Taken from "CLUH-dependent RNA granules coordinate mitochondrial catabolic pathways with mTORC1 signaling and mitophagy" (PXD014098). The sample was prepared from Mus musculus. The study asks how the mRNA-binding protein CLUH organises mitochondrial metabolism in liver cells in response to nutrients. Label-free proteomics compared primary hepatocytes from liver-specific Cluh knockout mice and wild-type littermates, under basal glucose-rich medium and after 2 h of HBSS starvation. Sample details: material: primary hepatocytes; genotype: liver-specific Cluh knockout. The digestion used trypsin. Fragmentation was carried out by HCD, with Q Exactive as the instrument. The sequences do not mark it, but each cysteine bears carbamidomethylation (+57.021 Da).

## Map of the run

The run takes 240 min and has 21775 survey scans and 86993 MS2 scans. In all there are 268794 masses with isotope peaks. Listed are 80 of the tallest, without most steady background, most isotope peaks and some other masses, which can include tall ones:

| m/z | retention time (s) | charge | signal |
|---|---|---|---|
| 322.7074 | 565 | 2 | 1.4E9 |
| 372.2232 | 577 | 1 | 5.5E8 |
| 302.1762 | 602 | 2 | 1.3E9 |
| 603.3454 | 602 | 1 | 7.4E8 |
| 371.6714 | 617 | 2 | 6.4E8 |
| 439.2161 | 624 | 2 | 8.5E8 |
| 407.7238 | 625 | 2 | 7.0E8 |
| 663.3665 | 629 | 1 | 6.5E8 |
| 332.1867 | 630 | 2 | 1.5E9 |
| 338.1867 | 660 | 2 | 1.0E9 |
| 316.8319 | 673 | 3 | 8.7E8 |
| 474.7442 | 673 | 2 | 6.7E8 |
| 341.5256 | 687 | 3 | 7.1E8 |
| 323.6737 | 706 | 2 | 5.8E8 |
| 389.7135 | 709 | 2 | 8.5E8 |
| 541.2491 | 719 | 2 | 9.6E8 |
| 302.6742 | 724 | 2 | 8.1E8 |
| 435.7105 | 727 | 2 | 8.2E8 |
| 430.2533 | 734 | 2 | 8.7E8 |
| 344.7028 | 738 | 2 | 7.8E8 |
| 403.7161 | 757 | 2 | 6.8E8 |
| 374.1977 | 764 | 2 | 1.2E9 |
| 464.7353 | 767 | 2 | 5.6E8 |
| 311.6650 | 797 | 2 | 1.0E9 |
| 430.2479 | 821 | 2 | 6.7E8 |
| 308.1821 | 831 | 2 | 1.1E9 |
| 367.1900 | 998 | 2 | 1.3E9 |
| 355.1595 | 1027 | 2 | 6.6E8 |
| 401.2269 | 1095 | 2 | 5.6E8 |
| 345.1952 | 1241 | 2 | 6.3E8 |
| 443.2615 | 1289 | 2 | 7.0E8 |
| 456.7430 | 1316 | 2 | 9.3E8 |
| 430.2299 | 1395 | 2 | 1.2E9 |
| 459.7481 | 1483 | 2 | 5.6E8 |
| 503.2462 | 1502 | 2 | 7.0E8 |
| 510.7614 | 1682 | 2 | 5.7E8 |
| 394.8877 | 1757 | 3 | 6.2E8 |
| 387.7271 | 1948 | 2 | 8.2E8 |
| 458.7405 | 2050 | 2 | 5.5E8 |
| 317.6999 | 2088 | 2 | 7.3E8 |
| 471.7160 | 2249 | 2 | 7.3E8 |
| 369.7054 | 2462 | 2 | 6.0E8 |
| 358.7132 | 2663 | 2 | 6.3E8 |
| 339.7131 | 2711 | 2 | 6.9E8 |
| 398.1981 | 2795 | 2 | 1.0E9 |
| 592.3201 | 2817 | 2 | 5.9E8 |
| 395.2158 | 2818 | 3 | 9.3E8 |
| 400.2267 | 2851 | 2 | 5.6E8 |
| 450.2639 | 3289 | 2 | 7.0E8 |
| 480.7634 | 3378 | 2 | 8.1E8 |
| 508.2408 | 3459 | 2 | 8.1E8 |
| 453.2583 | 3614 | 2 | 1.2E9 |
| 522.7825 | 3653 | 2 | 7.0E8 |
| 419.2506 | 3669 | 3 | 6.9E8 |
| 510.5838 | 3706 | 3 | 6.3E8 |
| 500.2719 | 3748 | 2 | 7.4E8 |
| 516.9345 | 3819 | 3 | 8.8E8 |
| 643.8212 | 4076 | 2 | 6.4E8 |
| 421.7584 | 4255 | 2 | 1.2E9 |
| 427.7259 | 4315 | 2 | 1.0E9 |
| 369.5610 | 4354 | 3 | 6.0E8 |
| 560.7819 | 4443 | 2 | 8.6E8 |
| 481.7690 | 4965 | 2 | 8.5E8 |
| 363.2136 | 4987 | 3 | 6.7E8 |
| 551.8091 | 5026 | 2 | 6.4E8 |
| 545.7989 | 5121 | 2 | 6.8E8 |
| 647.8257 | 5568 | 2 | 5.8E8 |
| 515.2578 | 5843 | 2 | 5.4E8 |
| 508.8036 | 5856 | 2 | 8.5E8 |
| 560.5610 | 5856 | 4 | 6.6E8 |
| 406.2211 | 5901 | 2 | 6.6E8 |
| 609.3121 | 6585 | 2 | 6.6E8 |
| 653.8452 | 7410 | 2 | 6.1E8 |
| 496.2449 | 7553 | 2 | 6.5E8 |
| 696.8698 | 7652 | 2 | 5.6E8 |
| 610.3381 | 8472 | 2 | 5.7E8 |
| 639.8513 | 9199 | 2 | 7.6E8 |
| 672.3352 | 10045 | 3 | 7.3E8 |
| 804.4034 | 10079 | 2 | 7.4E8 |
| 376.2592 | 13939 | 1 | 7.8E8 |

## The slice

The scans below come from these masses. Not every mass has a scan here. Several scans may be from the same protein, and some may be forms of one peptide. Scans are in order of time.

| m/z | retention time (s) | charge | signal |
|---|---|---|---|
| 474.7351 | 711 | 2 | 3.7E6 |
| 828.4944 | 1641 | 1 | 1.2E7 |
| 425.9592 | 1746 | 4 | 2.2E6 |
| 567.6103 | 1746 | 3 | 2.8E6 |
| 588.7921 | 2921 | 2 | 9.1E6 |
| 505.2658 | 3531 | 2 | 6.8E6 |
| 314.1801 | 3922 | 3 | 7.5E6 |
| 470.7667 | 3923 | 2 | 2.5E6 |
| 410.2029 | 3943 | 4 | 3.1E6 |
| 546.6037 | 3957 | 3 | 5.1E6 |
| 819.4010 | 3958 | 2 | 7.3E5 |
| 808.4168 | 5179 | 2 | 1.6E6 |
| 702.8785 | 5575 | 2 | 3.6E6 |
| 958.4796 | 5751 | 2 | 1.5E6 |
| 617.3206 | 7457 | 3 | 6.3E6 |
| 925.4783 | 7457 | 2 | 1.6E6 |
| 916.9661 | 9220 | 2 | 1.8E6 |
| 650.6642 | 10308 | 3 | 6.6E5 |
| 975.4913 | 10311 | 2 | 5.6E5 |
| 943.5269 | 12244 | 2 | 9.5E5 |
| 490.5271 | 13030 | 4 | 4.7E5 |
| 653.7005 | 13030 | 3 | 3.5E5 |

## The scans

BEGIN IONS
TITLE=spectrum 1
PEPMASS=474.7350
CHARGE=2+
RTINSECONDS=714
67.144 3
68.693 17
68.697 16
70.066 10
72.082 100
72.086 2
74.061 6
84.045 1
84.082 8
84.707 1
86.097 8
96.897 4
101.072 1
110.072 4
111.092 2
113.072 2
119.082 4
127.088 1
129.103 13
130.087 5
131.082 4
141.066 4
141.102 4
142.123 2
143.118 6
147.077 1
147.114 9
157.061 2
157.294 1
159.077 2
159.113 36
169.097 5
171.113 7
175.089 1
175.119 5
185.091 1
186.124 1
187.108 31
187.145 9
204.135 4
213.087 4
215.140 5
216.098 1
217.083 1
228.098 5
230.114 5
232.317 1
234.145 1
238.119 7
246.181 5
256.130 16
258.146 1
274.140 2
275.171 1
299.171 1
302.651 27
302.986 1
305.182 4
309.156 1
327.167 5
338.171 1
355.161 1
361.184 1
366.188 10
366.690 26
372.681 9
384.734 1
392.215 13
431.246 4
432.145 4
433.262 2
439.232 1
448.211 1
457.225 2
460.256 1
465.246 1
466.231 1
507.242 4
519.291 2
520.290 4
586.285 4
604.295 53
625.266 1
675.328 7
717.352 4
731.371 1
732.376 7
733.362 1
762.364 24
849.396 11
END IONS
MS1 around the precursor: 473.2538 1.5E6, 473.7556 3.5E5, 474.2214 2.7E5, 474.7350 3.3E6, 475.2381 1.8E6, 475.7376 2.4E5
Putative IDs:
1. VSSAPDSTGK, probability 0.99
Assignments: 70.066 Imm-P, 72.082 Imm-V, 74.061 Imm-T, 84.082 Imm-K-17, 129.103 y1-18, 130.087 y1-17, 131.082 internal SA-28, 141.066 internal SA-18, 147.114 y1, 159.077 internal SA, 159.113 a2, 169.097 b2-18, 185.091 internal PD-28, 186.124 y2-18, 187.108 b2, 204.135 y2, 213.087 internal PD, 256.130 b3-18, 274.140 b3, 302.651 y6(2+), 305.182 y3, 327.167 b4-18, 338.171 y7(2+), 372.681 y8-18(2+), 392.215 y4, 507.242 y5, 586.285 y6-18, 604.295 y6, 675.328 y7, 762.364 y8, 849.396 y9

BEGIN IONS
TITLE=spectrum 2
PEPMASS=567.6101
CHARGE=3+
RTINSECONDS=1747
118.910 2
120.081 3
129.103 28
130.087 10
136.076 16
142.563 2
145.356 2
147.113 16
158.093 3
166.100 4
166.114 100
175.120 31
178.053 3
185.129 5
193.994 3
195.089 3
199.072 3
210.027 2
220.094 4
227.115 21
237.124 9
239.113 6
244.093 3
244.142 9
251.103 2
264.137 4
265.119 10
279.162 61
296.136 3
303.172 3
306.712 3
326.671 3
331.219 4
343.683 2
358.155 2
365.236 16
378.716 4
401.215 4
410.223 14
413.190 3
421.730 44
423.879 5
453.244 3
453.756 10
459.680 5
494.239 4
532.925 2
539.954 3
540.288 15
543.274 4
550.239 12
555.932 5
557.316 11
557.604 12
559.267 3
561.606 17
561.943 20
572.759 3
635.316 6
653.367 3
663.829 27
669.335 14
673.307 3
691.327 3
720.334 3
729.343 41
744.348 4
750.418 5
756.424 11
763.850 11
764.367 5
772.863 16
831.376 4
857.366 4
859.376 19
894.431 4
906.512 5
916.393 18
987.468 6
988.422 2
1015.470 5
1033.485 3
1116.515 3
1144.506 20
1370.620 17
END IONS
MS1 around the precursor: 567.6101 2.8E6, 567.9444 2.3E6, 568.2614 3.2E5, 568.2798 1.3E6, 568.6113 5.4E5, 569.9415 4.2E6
Putative IDs:
1. SRMGPSGGEGVEPERR, probability 0.99
Assignments: 158.093 y1-17, 166.114 y2(2+), 175.120 y1, 227.115 b2-17, 244.093 internal GGE, 244.142 b2, 279.162 y4(2+), 331.219 y2, 343.683 y5(2+), 358.155 b3-17, 421.730 y7(2+), 540.288 y4-17, 543.274 y10(2+), 557.316 y4, 561.606 precursor-18(3+), 561.943 precursor-17(3+), 572.759 b12(2+), 635.316 y12(2+), 663.829 y13(2+), 669.335 y5-17, 673.307 b7, 720.334 y14-18(2+), 729.343 y14(2+), 763.850 b15(2+), 831.376 a9, 859.376 b9, 916.393 b10, 987.468 a11, 1015.470 b11, 1116.515 a12, 1144.506 b12, 1370.620 b14

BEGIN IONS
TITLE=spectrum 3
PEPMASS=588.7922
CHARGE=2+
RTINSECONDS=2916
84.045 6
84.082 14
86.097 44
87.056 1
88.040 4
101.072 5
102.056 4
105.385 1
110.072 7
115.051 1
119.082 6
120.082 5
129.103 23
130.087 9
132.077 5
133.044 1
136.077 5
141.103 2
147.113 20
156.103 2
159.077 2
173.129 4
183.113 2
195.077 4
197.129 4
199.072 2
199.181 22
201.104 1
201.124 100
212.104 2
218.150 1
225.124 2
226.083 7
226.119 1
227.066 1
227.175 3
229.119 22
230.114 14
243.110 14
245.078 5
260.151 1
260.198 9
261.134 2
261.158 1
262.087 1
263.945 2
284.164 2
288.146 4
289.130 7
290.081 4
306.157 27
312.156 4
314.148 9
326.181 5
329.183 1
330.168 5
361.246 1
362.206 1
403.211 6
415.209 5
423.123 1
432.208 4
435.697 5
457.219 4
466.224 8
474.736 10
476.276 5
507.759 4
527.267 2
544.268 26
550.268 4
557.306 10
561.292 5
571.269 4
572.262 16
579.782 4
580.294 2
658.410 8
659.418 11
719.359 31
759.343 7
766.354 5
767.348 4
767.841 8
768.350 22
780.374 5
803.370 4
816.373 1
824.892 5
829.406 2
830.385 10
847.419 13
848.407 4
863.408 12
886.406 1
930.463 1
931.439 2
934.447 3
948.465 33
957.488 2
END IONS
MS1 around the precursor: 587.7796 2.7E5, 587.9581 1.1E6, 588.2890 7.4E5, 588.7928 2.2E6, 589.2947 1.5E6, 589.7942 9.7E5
Putative IDs:
1. DITQENSELK, probability 0.99
Assignments: 84.045 Imm-E-18, 84.082 Imm-K-17, 86.097 Imm-L/I, 87.056 Imm-N, 88.040 a1, 101.072 Imm-Q, 102.056 Imm-E, 129.103 y1-18, 130.087 y1-17, 147.113 y1, 201.124 a2, 212.104 internal TQ-18, 229.119 b2, 230.114 internal TQ, 260.198 y2, 312.156 b3-18, 330.168 b3, 415.209 y7-18(2+), 466.224 y8-17(2+), 474.736 y8(2+), 476.276 y4, 579.782 precursor-18(2+), 719.359 y6, 829.406 y7-18, 830.385 y7-17, 847.419 y7, 930.463 y8-18, 931.439 y8-17, 948.465 y8

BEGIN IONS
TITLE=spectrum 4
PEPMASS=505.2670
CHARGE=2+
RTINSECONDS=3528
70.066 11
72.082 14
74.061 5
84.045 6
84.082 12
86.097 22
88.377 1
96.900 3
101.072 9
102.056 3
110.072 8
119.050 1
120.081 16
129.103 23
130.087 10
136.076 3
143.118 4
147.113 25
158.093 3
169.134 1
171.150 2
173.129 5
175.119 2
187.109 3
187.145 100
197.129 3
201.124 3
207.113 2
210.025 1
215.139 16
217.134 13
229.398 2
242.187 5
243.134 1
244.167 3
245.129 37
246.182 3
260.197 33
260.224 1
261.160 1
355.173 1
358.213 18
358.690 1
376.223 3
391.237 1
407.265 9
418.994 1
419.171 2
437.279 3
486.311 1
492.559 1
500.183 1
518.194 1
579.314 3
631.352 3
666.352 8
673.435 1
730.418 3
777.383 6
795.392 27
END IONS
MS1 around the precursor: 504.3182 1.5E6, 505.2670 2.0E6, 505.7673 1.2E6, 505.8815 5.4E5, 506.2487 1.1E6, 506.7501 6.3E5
Putative IDs:
1. TIESSTMLK, probability 0.99
Assignments: 74.061 a1, 84.045 Imm-E-18, 84.082 Imm-K-17, 86.097 Imm-L/I, 102.056 Imm-E, 129.103 y1-18, 130.087 y1-17, 147.113 y1, 187.145 a2, 197.129 b2-18, 215.139 b2, 242.187 y2-18, 243.134 internal IE, 260.197 y2, 391.237 y3, 579.314 y5, 666.352 y6, 777.383 y7-18, 795.392 y7

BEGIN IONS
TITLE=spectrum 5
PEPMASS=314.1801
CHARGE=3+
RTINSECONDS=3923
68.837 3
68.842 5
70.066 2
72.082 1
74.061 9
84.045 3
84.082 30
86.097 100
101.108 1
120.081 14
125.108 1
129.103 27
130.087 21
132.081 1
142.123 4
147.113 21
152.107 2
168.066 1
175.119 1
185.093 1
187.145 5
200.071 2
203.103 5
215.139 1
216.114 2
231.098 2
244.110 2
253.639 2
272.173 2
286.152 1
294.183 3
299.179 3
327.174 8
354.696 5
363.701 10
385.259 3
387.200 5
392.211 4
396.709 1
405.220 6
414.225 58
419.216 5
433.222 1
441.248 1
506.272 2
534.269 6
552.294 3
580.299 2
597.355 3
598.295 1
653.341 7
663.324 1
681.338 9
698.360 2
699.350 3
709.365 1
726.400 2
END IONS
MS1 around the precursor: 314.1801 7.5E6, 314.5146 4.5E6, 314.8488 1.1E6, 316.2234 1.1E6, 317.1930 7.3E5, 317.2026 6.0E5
Putative IDs:
1. LTERFFK, probability 0.99
Assignments: 74.061 y1(2+), 84.045 Imm-E-18, 84.082 Imm-K-17, 86.097 Imm-L/I, 101.108 Imm-K, 120.081 Imm-F, 129.103 y1-18, 130.087 y1-17, 147.113 y1, 187.145 a2, 203.103 internal TE-28, 215.139 b2, 231.098 internal TE, 286.152 internal ER, 294.183 y2, 299.179 y4(2+), 354.696 y5-18(2+), 363.701 y5(2+), 387.200 internal TER, 405.220 y6-18(2+), 414.225 y6(2+), 433.222 internal ERF, 441.248 y3, 534.269 internal TERF, 597.355 y4, 709.365 y5-17, 726.400 y5

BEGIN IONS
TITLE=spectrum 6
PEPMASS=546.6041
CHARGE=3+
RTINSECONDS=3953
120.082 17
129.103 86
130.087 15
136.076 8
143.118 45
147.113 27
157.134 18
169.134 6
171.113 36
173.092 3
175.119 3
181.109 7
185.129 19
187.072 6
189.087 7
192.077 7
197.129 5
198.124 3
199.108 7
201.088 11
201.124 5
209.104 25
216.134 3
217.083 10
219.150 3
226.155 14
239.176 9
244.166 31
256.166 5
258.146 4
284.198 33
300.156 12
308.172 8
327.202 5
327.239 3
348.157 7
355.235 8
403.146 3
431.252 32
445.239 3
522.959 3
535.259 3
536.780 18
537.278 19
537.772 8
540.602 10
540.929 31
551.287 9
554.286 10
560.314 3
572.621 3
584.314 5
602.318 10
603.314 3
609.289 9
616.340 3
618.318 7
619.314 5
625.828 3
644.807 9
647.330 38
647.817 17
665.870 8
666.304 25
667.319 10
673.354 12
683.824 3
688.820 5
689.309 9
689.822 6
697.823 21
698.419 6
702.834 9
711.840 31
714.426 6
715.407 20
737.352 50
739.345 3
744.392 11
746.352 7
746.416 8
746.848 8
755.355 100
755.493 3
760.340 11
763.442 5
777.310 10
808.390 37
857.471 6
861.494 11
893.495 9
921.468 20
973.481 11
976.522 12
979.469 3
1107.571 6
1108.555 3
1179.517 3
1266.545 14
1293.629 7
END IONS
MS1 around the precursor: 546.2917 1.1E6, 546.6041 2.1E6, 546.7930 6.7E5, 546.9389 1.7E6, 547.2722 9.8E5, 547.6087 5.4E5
Putative IDs:
1. KSEGEMDFLRSNPK, probability 0.99
Assignments: 120.082 Imm-F, 129.103 y1-18, 130.087 y1-17, 147.113 y1, 173.092 b3(2+), 198.124 b2-18, 199.108 b2-17, 216.134 b2, 226.155 y2-18, 244.166 y2, 403.146 internal SEGE, 431.252 y7(2+), 445.239 y4, 540.602 precursor-18(3+), 540.929 precursor-17(3+), 554.286 y9(2+), 584.314 y5-17, 688.820 b12-18(2+), 689.309 b12-17(2+), 697.823 b12(2+), 702.834 y12-18(2+), 711.840 y12(2+), 714.426 y6, 737.352 b13-18(2+), 746.352 b13(2+), 746.848 y13-17(2+), 755.355 y13(2+), 777.310 b7, 861.494 y7, 976.522 y8, 1107.571 y9, 1293.629 y11

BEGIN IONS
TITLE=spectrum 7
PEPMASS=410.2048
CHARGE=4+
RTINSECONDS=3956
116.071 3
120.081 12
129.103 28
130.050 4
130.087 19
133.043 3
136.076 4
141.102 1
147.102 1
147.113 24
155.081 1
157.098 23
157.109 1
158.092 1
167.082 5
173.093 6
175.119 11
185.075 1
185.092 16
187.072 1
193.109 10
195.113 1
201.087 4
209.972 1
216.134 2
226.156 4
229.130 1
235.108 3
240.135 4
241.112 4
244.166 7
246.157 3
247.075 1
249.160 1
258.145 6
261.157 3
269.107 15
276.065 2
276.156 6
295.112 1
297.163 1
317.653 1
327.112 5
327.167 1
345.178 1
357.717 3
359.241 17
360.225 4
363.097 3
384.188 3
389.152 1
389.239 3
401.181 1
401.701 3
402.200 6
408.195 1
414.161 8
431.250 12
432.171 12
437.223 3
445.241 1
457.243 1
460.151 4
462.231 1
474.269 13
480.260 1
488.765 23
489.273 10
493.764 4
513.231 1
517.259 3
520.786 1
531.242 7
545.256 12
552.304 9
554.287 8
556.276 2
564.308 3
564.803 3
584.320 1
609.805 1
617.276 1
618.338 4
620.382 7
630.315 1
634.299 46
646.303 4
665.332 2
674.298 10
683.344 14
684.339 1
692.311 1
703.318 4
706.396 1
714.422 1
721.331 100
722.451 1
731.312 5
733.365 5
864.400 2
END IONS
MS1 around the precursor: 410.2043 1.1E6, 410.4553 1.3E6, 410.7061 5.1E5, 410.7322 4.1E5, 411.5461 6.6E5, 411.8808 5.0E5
The same neutral mass as scan 6, in a different charge state and at about the same time. Recurring here: that scan's b2, b3(2+), y1, y2, y4, y6, y7(2+) and y9(2+).
Putative IDs:
1. KSEGEMDFLRSNPK, probability 0.99
Assignments: 120.081 Imm-F, 129.103 y1-18, 130.087 y1-17, 147.113 y1, 173.093 b3(2+), 216.134 b2, 226.156 y2-18, 244.166 y2, 327.167 b3-18, 345.178 b3, 357.717 y6(2+), 384.188 b4-18, 402.200 b4, 431.250 y7(2+), 445.241 y4, 488.765 y8(2+), 513.231 b5-18, 531.242 b5, 554.287 y9(2+), 584.320 y5-17, 609.805 y10-18(2+), 703.318 y12-17(2+), 714.422 y6

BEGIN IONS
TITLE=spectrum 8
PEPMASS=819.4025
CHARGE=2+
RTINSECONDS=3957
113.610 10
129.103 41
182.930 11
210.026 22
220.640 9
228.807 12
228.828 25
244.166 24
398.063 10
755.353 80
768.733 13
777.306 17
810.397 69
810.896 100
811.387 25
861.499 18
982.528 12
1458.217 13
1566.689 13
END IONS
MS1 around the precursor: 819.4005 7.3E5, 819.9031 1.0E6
Same neutral mass as scan 6, at another charge and at about the same time. Recurring here: scan 6's b7, y2, y7 and y13(2+).
Putative IDs:
1. KSEGEMDFLRSNPK, probability 0.60
Assignments: 129.103 y1-18, 244.166 y2, 755.353 y13(2+), 777.306 b7, 810.397 precursor-18(2+), 810.896 precursor-17(2+), 861.499 y7

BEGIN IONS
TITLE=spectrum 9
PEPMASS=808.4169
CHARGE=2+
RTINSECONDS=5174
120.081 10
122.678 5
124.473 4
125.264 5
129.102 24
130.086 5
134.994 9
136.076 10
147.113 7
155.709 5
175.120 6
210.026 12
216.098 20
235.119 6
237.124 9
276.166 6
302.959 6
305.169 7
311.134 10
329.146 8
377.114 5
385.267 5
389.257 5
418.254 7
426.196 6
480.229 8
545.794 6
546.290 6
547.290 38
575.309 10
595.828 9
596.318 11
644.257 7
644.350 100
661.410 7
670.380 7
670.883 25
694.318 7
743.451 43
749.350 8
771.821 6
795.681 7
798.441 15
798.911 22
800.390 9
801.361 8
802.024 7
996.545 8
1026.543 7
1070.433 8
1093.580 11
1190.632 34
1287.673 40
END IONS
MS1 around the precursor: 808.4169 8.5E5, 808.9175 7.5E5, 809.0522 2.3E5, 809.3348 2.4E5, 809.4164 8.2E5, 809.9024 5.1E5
Putative IDs:
1. [Acetyl]-ASQPPPPPKPWESR, probability 0.65
Assignments: 175.120 y1, 311.134 b3-18, 329.146 b3, 426.196 b4, 547.290 y9(2+), 595.828 y10(2+), 644.350 y11(2+), 996.545 y8, 1093.580 y9, 1190.632 y10, 1287.673 y11

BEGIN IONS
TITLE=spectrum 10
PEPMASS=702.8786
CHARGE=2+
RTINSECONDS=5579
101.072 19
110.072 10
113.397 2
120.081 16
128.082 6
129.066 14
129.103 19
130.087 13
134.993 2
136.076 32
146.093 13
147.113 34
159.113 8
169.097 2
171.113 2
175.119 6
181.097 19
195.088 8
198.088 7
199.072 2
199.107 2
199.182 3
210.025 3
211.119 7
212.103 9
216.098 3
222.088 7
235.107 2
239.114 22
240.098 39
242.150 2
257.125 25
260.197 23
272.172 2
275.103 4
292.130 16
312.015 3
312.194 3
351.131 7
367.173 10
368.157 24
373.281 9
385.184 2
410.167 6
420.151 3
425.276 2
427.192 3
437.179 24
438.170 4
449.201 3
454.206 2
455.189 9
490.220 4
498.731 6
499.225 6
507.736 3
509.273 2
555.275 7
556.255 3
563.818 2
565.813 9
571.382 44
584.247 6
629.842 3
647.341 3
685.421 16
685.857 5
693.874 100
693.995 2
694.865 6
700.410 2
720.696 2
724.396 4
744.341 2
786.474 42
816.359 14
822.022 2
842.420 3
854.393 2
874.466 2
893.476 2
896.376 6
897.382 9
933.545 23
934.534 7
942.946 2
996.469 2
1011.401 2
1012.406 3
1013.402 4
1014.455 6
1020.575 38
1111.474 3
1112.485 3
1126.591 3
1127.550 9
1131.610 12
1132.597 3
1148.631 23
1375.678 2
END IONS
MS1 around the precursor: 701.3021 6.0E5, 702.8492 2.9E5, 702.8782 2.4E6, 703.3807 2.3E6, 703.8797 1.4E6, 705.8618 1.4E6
Putative IDs:
1. QQQSFTNPTLIK, probability 0.99
Assignments: 101.072 a1, 120.081 Imm-F, 129.103 y1-18, 130.087 y1-17, 147.113 y1, 171.113 internal PT-28, 181.097 internal PT-18, 198.088 internal QS-18, 199.107 internal PT, 212.103 internal NP, 216.098 internal QS, 235.107 internal SF, 239.114 b2-18, 240.098 b2-17, 257.125 b2, 260.197 y2, 312.194 internal PTL, 367.173 b3-18, 368.157 b3-17, 373.281 y3, 385.184 b3, 425.276 internal PTLI, 454.206 b4-18, 455.189 b4-17, 565.813 y10-18(2+), 571.382 y5, 629.842 y11-18(2+), 685.421 y6, 693.874 precursor-18(2+), 786.474 y7, 816.359 b7-18, 933.545 y8, 1020.575 y9, 1127.550 b10-18, 1131.610 y10-17, 1148.631 y10

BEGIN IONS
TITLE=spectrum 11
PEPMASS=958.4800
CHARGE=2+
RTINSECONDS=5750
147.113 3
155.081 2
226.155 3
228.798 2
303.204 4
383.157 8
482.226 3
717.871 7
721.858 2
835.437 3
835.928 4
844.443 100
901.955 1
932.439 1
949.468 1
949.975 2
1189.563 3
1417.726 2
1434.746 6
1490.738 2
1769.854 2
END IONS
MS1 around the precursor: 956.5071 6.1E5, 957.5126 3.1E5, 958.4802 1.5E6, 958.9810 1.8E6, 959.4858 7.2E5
Putative IDs:
1. [Acetyl]-ADPGVPGRYESGTGNLGVK, probability 0.90
Assignments: 147.113 y1, 155.081 internal PG, 303.204 y3, 383.157 b4, 482.226 b5, 717.871 y14(2+), 835.437 y17-18(2+), 835.928 y17-17(2+), 844.443 y17(2+), 901.955 y18(2+), 949.468 precursor-18(2+), 949.975 precursor-17(2+), 1434.746 y14, 1769.854 b18

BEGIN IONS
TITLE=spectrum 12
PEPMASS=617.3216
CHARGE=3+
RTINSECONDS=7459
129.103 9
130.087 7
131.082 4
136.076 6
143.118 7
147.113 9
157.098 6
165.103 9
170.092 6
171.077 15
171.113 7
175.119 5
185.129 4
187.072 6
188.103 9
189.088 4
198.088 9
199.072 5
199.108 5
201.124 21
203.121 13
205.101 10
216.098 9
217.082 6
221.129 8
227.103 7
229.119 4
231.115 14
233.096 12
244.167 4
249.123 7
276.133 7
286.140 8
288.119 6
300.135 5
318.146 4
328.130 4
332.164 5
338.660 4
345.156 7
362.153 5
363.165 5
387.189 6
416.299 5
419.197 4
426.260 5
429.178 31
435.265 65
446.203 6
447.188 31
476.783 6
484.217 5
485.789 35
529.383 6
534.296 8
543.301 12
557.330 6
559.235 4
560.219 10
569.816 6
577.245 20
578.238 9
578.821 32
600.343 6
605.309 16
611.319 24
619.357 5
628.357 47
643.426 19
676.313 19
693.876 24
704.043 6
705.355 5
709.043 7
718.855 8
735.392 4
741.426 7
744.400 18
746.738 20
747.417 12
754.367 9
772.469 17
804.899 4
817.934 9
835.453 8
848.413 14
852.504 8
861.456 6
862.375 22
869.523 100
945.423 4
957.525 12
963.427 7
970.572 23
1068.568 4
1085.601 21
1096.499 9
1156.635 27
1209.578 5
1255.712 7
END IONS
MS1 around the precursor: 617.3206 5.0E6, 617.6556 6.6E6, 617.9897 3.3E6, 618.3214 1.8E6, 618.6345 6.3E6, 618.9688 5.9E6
Putative IDs:
1. QSFTMVADTPENLRLK, probability 0.99
Assignments: 129.103 y1-18, 130.087 y1-17, 143.118 internal VA-28, 147.113 y1, 171.113 internal VA, 187.072 internal AD, 188.103 a2, 189.088 internal DT-28, 198.088 b2-18, 199.072 b2-17, 199.108 internal TP, 203.121 internal MV-28, 205.101 internal TM-28, 216.098 b2, 217.082 internal DT, 221.129 internal FT-28, 227.103 internal PE, 231.115 internal MV, 233.096 internal TM, 249.123 internal FT, 286.140 internal VAD, 288.119 internal ADT, 332.164 internal TMV, 345.156 b3-18, 363.165 b3, 387.189 internal VADT, 416.299 y3, 426.260 y7-18(2+), 435.265 y7(2+), 446.203 b4-18, 447.188 b4-17, 476.783 y8-18(2+), 485.789 y8(2+), 529.383 y4, 534.296 y9-18(2+), 543.301 y9(2+), 569.816 y10-18(2+), 577.245 b5-18, 578.821 y10(2+), 611.319 precursor-18(3+), 628.357 y11(2+), 643.426 y5, 676.313 b6-18, 693.876 y12(2+), 735.392 y13-18(2+), 744.400 y13(2+), 772.469 y6, 817.934 y14(2+), 852.504 y7-17, 861.456 y15(2+), 862.375 b8-18, 869.523 y7, 963.427 b9-18, 970.572 y8, 1068.568 y9-17, 1085.601 y9, 1156.635 y10, 1255.712 y11

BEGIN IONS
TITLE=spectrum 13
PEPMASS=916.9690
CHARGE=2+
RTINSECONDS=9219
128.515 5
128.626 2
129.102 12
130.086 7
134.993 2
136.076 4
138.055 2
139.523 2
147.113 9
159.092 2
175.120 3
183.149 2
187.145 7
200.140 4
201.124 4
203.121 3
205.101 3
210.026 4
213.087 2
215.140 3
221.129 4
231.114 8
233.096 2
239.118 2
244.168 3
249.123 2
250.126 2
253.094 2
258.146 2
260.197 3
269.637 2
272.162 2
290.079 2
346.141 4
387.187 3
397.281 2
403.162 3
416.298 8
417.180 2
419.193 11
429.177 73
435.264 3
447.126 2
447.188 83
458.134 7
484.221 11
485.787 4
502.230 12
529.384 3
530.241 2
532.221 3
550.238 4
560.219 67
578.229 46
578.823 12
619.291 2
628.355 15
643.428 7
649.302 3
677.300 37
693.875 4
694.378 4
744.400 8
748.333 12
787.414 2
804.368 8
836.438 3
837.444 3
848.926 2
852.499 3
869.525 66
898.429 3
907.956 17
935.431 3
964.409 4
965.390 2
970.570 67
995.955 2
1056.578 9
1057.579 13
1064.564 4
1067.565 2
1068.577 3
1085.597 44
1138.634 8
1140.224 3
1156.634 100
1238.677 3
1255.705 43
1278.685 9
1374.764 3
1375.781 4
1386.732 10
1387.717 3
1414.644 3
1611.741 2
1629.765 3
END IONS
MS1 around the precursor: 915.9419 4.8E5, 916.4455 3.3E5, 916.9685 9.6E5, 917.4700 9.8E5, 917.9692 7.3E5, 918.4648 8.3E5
Against scan 12, the neutral mass is about 17.02 Da lighter. Shared peaks include that scan's y8(2+), y9, y10, y10(2+), y11, y11(2+), y12(2+) and y13(2+). Shifted by that mass: that scan's b3 to 346.141.
Putative IDs:
1. [Gln->pyro-Glu]-QSFTMVADTPENLRLK, probability 0.99
Assignments: 129.102 y1-18, 130.086 y1-17, 147.113 y1, 205.101 internal TM-28, 221.129 internal FT-28, 231.114 internal FT-18, 233.096 internal TM, 249.123 internal FT, 260.197 y2, 346.141 b3, 387.187 internal VADT, 416.298 y3, 417.180 internal MVAD, 419.193 a4, 429.177 b4-18, 447.188 b4, 485.787 y8(2+), 529.384 y4, 550.238 a5, 560.219 b5-18, 578.229 b5, 578.823 y10(2+), 628.355 y11(2+), 643.428 y5, 649.302 a6, 677.300 b6, 693.875 y12(2+), 694.378 y12(2+)+i, 744.400 y13(2+), 748.333 b7, 852.499 y7-17, 869.525 y7, 907.956 precursor-18(2+), 964.409 b9, 970.570 y8, 1068.577 y9-17, 1085.597 y9, 1156.634 y10, 1238.677 y11-17, 1255.705 y11, 1386.732 y12

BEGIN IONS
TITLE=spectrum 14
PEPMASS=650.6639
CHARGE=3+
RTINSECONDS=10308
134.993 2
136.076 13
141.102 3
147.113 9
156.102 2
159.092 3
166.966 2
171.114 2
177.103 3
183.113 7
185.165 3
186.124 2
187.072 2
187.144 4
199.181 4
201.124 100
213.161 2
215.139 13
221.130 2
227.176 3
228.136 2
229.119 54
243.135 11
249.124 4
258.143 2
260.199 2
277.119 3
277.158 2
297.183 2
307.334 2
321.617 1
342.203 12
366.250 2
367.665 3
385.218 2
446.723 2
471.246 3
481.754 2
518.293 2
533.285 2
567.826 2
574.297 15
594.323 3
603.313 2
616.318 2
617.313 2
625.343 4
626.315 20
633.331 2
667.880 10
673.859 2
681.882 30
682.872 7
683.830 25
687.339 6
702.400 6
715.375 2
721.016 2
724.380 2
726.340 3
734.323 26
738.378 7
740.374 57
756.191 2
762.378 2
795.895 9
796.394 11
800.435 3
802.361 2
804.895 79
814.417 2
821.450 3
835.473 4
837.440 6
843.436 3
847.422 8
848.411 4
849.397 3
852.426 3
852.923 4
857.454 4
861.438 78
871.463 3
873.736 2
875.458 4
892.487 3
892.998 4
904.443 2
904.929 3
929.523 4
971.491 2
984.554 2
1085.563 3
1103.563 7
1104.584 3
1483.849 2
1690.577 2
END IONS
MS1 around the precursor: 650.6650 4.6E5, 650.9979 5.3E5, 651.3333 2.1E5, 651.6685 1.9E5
Putative IDs:
1. DLLEIDRFTICGNRID, probability 0.99
Assignments: 187.144 internal TI-28, 199.181 internal LL-28, 201.124 a2, 215.139 internal TI, 221.130 internal FT-28, 227.176 internal LL, 229.119 b2, 243.135 internal LE, 249.124 internal FT, 342.203 b3, 367.665 y6(2+), 385.218 y3-18, 471.246 b4, 574.297 y5, 617.313 y10-18(2+), 626.315 y10(2+), 683.830 y11(2+), 734.323 y6, 740.374 y12(2+), 795.895 y13-18(2+), 796.394 y13-17(2+), 804.895 y13(2+), 837.440 b7-18, 843.436 b14-18(2+), 847.422 y7, 852.426 b14(2+), 852.923 y14-17(2+), 861.438 y14(2+), 1085.563 b9-18, 1103.563 b9

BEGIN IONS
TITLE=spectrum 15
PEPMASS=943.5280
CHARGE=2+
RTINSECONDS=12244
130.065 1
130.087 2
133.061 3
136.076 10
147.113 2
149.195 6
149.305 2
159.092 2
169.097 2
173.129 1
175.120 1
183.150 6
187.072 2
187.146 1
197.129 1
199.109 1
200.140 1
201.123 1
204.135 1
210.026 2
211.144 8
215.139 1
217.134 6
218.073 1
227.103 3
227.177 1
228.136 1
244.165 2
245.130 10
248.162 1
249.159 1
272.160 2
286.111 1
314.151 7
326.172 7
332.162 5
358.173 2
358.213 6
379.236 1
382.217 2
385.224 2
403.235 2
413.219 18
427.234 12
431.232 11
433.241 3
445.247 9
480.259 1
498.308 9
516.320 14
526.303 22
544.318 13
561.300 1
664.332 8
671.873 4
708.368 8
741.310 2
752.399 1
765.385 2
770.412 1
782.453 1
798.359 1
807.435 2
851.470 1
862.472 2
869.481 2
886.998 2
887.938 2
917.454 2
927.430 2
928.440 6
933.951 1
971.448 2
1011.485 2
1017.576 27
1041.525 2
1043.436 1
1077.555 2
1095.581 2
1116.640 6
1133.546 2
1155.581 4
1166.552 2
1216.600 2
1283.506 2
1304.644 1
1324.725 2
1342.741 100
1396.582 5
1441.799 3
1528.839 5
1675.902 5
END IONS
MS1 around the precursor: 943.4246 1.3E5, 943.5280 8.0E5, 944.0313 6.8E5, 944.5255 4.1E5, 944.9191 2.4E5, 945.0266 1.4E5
Putative IDs:
1. IPFSVPEVPLVFQGQTK, probability 0.99
Assignments: 130.087 y1-17, 147.113 y1, 183.150 a2, 197.129 internal VP, 199.109 internal PE-28, 211.144 b2, 217.134 internal PF-28, 227.103 internal PE, 245.130 internal PF, 248.162 y2, 314.151 internal PFS-18, 326.172 internal VPE, 332.162 internal PFS, 358.213 b3, 427.234 b4-18, 431.232 internal PFSV, 433.241 y4, 445.247 b4, 516.320 a5, 526.303 b5-18, 544.318 b5, 561.300 y5, 671.873 y12(2+), 708.368 y6, 752.399 b7-18, 770.412 b7, 807.435 y7, 851.470 b8-18, 869.481 b8, 1017.576 y9, 1116.640 y10, 1324.725 y12-18, 1342.741 y12, 1441.799 y13, 1528.839 y14, 1675.902 y15

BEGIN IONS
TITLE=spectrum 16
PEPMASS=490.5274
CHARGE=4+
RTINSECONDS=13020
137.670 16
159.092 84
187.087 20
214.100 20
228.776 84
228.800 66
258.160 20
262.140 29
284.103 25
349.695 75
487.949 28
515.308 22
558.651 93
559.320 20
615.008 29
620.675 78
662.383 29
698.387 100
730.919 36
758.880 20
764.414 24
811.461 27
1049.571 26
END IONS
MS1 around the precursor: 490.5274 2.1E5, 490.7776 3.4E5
Putative IDs:
1. VWNVHSVLNVLHSLVDK, probability 0.99
Assignments: 159.092 Imm-W, 258.160 a2, 262.140 y2, 349.695 y6(2+), 558.651 y15(3+), 620.675 y16(3+), 662.383 y12(2+), 698.387 y6, 730.919 y13(2+), 811.461 y7, 1049.571 b9

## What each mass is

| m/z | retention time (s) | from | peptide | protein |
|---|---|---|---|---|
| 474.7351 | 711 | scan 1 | VSSAPDSTGK | Pex13 |
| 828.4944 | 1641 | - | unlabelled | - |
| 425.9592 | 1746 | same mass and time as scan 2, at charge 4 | SRMGPSGGEGVEPERR | Lasp1 |
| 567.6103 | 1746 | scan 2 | SRMGPSGGEGVEPERR | Lasp1 |
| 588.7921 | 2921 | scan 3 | DITQENSELK | Tapt1 |
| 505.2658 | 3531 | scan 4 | TIESSTMLK | Pex13 |
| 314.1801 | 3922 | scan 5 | LTERFFK | Eif3l |
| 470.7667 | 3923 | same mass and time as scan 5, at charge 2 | LTERFFK | Eif3l |
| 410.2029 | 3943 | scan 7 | KSEGEMDFLRSNPK | Eif3l |
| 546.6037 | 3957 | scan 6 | KSEGEMDFLRSNPK | Eif3l |
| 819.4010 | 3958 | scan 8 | KSEGEMDFLRSNPK (uncertain) | Eif3l, if the peptide is right |
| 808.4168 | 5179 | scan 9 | [Acetyl]-ASQPPPPPKPWESR (uncertain) | Pex13, if the peptide is right |
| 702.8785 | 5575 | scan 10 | QQQSFTNPTLIK | Pex13 |
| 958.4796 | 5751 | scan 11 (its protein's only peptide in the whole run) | [Acetyl]-ADPGVPGRYESGTGNLGVK | Uncharacterized protein C1orf50 homolog (Q5EBG8) (rests on one peptide) |
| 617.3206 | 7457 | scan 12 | QSFTMVADTPENLRLK | Lasp1 |
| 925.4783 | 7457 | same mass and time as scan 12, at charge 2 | QSFTMVADTPENLRLK | Lasp1 |
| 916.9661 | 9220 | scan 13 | [Gln->pyro-Glu]-QSFTMVADTPENLRLK | Lasp1 |
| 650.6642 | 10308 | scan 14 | DLLEIDRFTICGNRID | Tapt1 |
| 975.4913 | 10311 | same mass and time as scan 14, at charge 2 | DLLEIDRFTICGNRID | Tapt1 |
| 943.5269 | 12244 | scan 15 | IPFSVPEVPLVFQGQTK | Ifi35 |
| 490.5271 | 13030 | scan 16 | VWNVHSVLNVLHSLVDK | Eif3l |
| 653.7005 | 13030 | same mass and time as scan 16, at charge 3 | VWNVHSVLNVLHSLVDK | Eif3l |

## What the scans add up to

- Scans 1, 4 and 10: 3 peptides of Peroxisomal membrane protein PEX13 (Pex13, Q9D0K1). These scans cover residues 344-364 and 389-398 of its 405 residues. Scan 9 may belong here too.
- Scans 2, 12 and 13: 2 peptides of LIM and SH3 domain protein 1 (Lasp1, Q61792). These scans cover residues 60-75 and 129-144 of its 263 residues.
- Scans 3 and 14: 2 peptides of Transmembrane anterior posterior transformation protein 1 (Tapt1, Q4VBD2). These scans cover residues 533-542 and 549-564 of its 564 residues.
- Scans 5, 6, 7 and 16: 3 peptides of Eukaryotic translation initiation factor 3 subunit L (Eif3l, Q8QZY1). These scans cover residues 102-108 and 207-237 of its 564 residues. Scan 8 may belong here too.